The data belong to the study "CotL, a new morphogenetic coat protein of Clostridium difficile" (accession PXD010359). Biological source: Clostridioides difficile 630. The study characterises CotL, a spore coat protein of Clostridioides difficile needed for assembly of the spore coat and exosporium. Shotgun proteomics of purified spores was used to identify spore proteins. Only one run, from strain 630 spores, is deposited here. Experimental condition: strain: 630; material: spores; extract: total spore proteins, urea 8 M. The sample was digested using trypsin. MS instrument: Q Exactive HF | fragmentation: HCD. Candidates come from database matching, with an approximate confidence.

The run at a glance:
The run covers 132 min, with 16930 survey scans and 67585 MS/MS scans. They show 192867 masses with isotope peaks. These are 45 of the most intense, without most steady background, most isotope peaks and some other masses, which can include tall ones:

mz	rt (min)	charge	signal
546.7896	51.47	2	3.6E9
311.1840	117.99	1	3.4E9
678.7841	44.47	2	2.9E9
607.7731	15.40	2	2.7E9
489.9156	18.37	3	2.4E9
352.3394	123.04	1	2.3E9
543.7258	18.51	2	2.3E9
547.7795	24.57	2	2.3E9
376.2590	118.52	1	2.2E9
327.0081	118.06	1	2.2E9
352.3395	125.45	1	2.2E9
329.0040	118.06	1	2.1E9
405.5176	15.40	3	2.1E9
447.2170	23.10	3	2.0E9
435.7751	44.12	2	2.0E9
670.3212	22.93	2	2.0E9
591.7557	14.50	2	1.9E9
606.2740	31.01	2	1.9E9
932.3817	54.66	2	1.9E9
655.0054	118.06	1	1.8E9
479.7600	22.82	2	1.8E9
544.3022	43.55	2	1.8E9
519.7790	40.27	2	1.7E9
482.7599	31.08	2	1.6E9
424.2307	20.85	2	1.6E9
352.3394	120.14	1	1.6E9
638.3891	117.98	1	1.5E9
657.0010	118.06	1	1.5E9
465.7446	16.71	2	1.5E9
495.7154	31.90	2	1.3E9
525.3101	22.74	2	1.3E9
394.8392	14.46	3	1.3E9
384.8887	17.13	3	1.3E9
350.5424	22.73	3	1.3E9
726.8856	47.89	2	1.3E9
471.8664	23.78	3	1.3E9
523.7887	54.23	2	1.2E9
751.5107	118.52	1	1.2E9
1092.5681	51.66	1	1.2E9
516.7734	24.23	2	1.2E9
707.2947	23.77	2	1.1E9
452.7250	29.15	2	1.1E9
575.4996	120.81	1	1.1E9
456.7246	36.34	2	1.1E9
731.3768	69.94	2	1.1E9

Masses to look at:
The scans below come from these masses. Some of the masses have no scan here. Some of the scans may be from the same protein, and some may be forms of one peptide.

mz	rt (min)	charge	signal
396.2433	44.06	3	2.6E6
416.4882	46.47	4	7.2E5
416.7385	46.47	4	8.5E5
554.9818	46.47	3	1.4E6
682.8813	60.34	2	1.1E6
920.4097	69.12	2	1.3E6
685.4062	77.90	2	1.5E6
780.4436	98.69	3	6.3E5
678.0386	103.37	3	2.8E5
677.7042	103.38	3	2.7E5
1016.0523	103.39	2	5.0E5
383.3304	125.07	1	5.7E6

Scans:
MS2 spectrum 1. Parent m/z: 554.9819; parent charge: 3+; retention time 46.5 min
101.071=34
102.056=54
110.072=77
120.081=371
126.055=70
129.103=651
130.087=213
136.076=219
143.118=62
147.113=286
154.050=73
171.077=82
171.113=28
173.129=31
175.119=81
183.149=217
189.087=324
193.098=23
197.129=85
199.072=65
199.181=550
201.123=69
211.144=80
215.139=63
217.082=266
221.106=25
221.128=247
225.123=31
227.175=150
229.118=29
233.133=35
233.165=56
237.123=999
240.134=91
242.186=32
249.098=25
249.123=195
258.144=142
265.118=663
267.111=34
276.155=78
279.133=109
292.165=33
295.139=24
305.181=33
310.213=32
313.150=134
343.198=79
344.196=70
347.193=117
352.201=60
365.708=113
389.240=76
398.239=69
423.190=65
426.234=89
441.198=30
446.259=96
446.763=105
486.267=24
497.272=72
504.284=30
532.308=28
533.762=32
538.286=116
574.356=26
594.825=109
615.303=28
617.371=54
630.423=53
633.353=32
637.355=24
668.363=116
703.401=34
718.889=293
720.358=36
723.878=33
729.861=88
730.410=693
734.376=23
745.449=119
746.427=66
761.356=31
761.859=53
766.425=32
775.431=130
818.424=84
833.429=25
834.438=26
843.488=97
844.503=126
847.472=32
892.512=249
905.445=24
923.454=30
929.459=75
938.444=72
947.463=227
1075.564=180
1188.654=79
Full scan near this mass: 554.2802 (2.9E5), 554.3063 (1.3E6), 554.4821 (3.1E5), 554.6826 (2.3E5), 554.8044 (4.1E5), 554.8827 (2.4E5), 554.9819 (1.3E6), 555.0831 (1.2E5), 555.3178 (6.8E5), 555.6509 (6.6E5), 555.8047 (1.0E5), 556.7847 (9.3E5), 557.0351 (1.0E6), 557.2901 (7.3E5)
Best match: ILTFIKEDEKVAEK
ID confidence: secure
Protein: histidine kinase (CD630_14920, Q18C12)
Identified fragments:
- 129.103: y1-H2O
- 199.181: a2
- 120.081: immonium F
- 718.889: y12++
- 147.113: y1
- 947.463: y8
- 130.087: y1-NH3
- 1075.564: y9
- 227.175: b2
- 258.144: y2-H2O
- 775.431: y13++
- 347.193: y3
- 668.363: y11++
- 538.286: y9++
- 594.825: y10++
- 446.259: y4
- 818.424: y7
- 343.198: y6-H2O++
- 1188.654: y10
- 276.155: y2
- 929.459: y8-H2O
- 352.201: y6++
- 102.056: immonium E
- 703.401: y6
- 766.425: y13-H2O++
- 310.213: b3-H2O
- 574.356: y5

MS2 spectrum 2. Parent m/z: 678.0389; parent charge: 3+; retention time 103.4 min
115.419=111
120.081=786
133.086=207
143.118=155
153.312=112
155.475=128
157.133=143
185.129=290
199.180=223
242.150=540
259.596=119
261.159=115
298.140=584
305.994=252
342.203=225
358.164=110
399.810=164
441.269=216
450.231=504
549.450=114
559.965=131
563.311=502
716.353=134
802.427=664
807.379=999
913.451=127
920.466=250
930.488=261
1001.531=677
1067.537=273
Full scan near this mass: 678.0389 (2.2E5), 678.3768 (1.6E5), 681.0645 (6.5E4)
Best match: LLDVIPEAIFLEDLSTSR as its M+1 isotope
ID confidence: probable
Protein: histidine kinase (CD630_14920, Q18C12)
Identified fragments:
- 807.379: y7
- 120.081: immonium F
- 298.140: PEA internal
- 450.231: y4
- 563.311: y5
- 185.129: AI internal
- 1067.537: y9
- 920.466: y8
- 342.203: b3
- 199.180: a2
- 441.269: b4
- 157.133: AI-CO internal
- 261.159: IF internal

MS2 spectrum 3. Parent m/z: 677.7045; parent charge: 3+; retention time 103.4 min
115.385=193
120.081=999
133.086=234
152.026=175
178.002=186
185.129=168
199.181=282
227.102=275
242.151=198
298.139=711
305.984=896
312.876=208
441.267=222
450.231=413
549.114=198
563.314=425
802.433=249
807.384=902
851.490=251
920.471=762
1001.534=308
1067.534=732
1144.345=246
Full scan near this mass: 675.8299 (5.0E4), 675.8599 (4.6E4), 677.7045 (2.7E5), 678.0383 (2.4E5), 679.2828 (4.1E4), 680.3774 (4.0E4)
Best match: LLDVIPEAIFLEDLSTSR
ID confidence: probable
Protein: histidine kinase (CD630_14920, Q18C12)
Identified fragments:
- 120.081: immonium F
- 807.384: y7
- 920.471: y8
- 1067.534: y9
- 298.139: PEA internal
- 563.314: y5
- 450.231: y4
- 199.181: a2
- 227.102: PE internal
- 851.490: b8
- 441.267: b4
- 185.129: AI internal

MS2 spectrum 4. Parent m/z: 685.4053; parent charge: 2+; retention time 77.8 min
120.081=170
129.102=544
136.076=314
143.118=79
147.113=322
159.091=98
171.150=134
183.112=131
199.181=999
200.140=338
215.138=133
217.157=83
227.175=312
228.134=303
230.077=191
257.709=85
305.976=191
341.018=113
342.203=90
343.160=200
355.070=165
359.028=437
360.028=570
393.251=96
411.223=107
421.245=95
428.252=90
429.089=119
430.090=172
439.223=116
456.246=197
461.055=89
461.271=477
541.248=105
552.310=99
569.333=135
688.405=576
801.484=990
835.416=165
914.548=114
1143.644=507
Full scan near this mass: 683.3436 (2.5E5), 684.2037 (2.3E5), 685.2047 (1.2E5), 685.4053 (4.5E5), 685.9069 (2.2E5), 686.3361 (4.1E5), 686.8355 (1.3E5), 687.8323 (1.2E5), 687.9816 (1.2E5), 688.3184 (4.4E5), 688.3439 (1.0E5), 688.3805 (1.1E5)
Best match: LIDNIINISQVK
ID confidence: secure
Protein: histidine kinase (CD630_14920, Q18C12)
Identified fragments:
- 199.181: a2
- 801.484: y7
- 688.405: y6
- 129.102: y1-H2O
- 1143.644: y10
- 461.271: y4
- 200.140: NI-CO internal
- 147.113: y1
- 227.175: b2
- 228.134: NI internal
- 343.160: IDN internal
- 456.246: b4
- 230.077: DN internal
- 569.333: b5
- 439.223: b4-NH3
- 552.310: b5-NH3
- 342.203: b3
- 428.252: a4

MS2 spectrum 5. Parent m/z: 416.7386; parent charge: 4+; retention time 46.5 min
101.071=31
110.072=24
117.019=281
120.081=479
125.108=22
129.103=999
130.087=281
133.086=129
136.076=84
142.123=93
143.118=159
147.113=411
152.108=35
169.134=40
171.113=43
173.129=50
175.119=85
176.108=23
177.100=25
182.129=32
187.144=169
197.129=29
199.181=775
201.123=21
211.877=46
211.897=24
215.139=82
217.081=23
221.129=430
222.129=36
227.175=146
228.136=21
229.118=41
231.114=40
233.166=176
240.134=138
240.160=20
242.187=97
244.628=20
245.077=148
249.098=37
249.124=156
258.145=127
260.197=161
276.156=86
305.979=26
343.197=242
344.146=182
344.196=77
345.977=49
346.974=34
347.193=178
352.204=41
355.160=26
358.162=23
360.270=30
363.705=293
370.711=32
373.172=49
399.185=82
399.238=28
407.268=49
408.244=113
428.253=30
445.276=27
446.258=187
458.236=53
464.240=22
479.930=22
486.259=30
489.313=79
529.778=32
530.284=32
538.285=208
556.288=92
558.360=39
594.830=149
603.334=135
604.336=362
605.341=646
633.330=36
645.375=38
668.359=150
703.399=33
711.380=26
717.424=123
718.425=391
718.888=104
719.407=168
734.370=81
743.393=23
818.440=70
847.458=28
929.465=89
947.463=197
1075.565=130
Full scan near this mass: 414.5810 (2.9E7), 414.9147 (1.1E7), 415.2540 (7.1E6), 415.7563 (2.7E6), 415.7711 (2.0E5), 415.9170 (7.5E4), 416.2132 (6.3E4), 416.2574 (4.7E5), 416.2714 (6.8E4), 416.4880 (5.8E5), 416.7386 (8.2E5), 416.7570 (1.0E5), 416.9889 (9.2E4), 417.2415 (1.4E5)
Best match: ILTFIKEDEKVAEK as its M+1 isotope
ID confidence: secure
Protein: histidine kinase (CD630_14920, Q18C12)
Identified fragments:
- 129.103: y1-H2O
- 199.181: a2
- 120.081: immonium F
- 147.113: y1
- 130.087: y1-NH3
- 343.197: y6-H2O++
- 538.285: y9++
- 947.463: y8
- 446.258: y4
- 347.193: y3
- 668.359: y11++
- 594.830: y10++
- 227.175: b2
- 1075.565: y9
- 258.145: y2-H2O
- 718.888: y12++
- 929.465: y8-H2O
- 276.156: y2
- 373.172: KED internal
- 352.204: y6++
- 703.399: y6
- 530.284: y9-NH3++ 13C
- 529.778: y9-NH3++
- 486.259: IKED internal
- 428.253: y4-H2O
- 355.160: KED-H2O internal

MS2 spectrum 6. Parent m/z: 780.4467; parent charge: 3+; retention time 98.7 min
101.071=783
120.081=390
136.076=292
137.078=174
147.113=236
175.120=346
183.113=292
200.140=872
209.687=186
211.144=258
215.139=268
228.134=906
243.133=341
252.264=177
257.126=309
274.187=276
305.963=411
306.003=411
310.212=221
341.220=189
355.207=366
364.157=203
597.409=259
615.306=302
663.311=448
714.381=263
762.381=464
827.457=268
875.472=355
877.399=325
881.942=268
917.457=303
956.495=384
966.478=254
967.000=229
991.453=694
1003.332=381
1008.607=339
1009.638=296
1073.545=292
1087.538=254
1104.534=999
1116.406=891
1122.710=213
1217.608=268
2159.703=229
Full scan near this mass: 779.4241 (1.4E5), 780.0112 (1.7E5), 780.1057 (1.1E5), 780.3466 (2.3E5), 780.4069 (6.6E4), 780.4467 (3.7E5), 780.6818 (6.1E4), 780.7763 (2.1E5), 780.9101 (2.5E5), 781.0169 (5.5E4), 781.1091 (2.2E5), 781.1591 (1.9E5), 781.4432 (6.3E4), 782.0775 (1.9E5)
Best match: NINKDYENIILNIPSPILVR as its M+1 isotope
ID confidence: probable
Protein: histidine kinase (CD630_14920, Q18C12)
Identified fragments:
- 1104.534: b9
- 228.134: b2
- 200.140: a2
- 991.453: b8
- 175.120: y1
- 1008.607: y9
- 877.399: b7
- 136.076: immonium Y
- 274.187: y2
- 1217.608: b10
- 597.409: y5
- 341.220: NII internal

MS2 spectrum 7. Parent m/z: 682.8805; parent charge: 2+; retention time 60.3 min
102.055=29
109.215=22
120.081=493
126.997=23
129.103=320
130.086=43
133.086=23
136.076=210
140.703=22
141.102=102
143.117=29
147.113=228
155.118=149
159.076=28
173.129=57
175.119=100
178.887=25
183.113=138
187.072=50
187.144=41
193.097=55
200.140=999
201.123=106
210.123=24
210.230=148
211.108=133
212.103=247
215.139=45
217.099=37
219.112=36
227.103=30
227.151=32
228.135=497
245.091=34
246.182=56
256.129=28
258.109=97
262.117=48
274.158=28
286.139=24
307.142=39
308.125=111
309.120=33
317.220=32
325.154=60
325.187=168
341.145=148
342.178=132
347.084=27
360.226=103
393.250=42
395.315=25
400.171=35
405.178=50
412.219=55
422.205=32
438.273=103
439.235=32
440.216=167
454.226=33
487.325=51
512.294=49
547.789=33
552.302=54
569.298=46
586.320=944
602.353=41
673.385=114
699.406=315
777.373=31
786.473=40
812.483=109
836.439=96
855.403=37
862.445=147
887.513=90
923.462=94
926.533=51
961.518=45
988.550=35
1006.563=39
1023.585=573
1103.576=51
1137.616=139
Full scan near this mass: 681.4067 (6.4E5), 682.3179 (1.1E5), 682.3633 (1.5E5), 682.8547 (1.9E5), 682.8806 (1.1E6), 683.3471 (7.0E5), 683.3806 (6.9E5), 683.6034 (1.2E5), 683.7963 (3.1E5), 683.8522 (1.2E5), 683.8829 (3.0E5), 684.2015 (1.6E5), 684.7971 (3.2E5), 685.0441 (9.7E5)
Best match: NINPNILPENVK
ID confidence: secure
Protein: Amino acid amidase (CD630_13960, Q18BR2)
Identified fragments:
- 200.140: a2
- 586.320: y5
- 1023.585: y9
- 228.135: b2
- 129.103: y1-H2O
- 699.406: y6
- 212.103: NP internal
- 147.113: y1
- 325.187: INP internal
- 440.216: PENV internal
- 341.145: PEN internal
- 1137.616: y10
- 211.108: b2-NH3
- 342.178: b3
- 812.483: y7
- 360.226: y3
- 438.273: PNIL internal
- 325.154: b3-NH3
- 246.182: y2
- 926.533: y8
- 512.294: y9++
- 569.298: y5-NH3
- 130.086: y1-NH3
- 1006.563: y9-NH3
- 422.205: b4-NH3
- 439.235: b4
- 227.103: PE internal
- 102.055: immonium E
- 210.123: b2-H2O

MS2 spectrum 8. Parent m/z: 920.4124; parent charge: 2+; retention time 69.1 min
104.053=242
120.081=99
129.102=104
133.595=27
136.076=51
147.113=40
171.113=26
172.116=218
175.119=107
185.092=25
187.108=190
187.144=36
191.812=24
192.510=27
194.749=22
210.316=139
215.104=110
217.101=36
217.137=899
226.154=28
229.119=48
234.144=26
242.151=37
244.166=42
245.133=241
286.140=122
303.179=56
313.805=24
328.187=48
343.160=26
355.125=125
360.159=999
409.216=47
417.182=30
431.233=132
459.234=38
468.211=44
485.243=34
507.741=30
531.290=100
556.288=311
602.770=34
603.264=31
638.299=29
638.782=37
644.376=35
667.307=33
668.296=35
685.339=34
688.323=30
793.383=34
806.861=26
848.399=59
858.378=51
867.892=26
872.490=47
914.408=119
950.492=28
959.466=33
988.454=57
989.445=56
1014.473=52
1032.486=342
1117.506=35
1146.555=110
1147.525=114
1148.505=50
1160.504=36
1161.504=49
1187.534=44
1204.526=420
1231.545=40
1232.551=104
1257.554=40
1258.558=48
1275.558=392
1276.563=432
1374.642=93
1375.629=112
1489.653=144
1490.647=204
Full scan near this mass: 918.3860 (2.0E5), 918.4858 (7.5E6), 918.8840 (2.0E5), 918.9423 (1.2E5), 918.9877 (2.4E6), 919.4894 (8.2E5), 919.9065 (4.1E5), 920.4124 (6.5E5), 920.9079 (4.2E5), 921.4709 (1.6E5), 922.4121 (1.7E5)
Best match: no peptide assigned

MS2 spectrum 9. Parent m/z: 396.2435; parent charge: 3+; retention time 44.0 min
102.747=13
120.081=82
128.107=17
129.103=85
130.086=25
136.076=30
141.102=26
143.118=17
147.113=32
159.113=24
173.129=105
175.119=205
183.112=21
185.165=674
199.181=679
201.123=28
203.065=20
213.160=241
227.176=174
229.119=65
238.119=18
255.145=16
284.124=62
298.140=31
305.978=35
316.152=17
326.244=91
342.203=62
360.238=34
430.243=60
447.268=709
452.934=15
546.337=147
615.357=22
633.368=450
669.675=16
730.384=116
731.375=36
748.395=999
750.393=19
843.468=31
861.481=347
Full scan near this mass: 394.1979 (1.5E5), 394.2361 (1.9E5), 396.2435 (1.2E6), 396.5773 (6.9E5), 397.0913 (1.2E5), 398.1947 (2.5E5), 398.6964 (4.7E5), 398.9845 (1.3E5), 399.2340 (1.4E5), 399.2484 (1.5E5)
Best match: not identified

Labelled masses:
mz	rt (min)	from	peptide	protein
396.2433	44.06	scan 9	no label	-
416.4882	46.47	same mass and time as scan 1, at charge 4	ILTFIKEDEKVAEK	histidine kinase (Q18C12)
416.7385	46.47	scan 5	ILTFIKEDEKVAEK as its M+1 isotope	histidine kinase (Q18C12)
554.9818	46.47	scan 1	ILTFIKEDEKVAEK	histidine kinase (Q18C12)
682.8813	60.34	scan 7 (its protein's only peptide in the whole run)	NINPNILPENVK	Amino acid amidase (Q18BR2) (rests on one peptide)
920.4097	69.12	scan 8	no label	-
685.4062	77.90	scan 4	LIDNIINISQVK	histidine kinase (Q18C12)
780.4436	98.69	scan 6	NINKDYENIILNIPSPILVR as its M+1 isotope	histidine kinase (Q18C12)
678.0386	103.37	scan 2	LLDVIPEAIFLEDLSTSR as its M+1 isotope	histidine kinase (Q18C12)
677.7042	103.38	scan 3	LLDVIPEAIFLEDLSTSR	histidine kinase (Q18C12)
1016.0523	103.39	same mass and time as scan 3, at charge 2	LLDVIPEAIFLEDLSTSR	histidine kinase (Q18C12)
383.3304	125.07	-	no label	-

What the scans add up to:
- Scans 1, 2, 3, 4, 5 and 6: 4 peptides of histidine kinase (CD630_14920, Q18C12). These scans cover residues 321-334, 388-407, 538-555 and 717-728 of its 915 residues.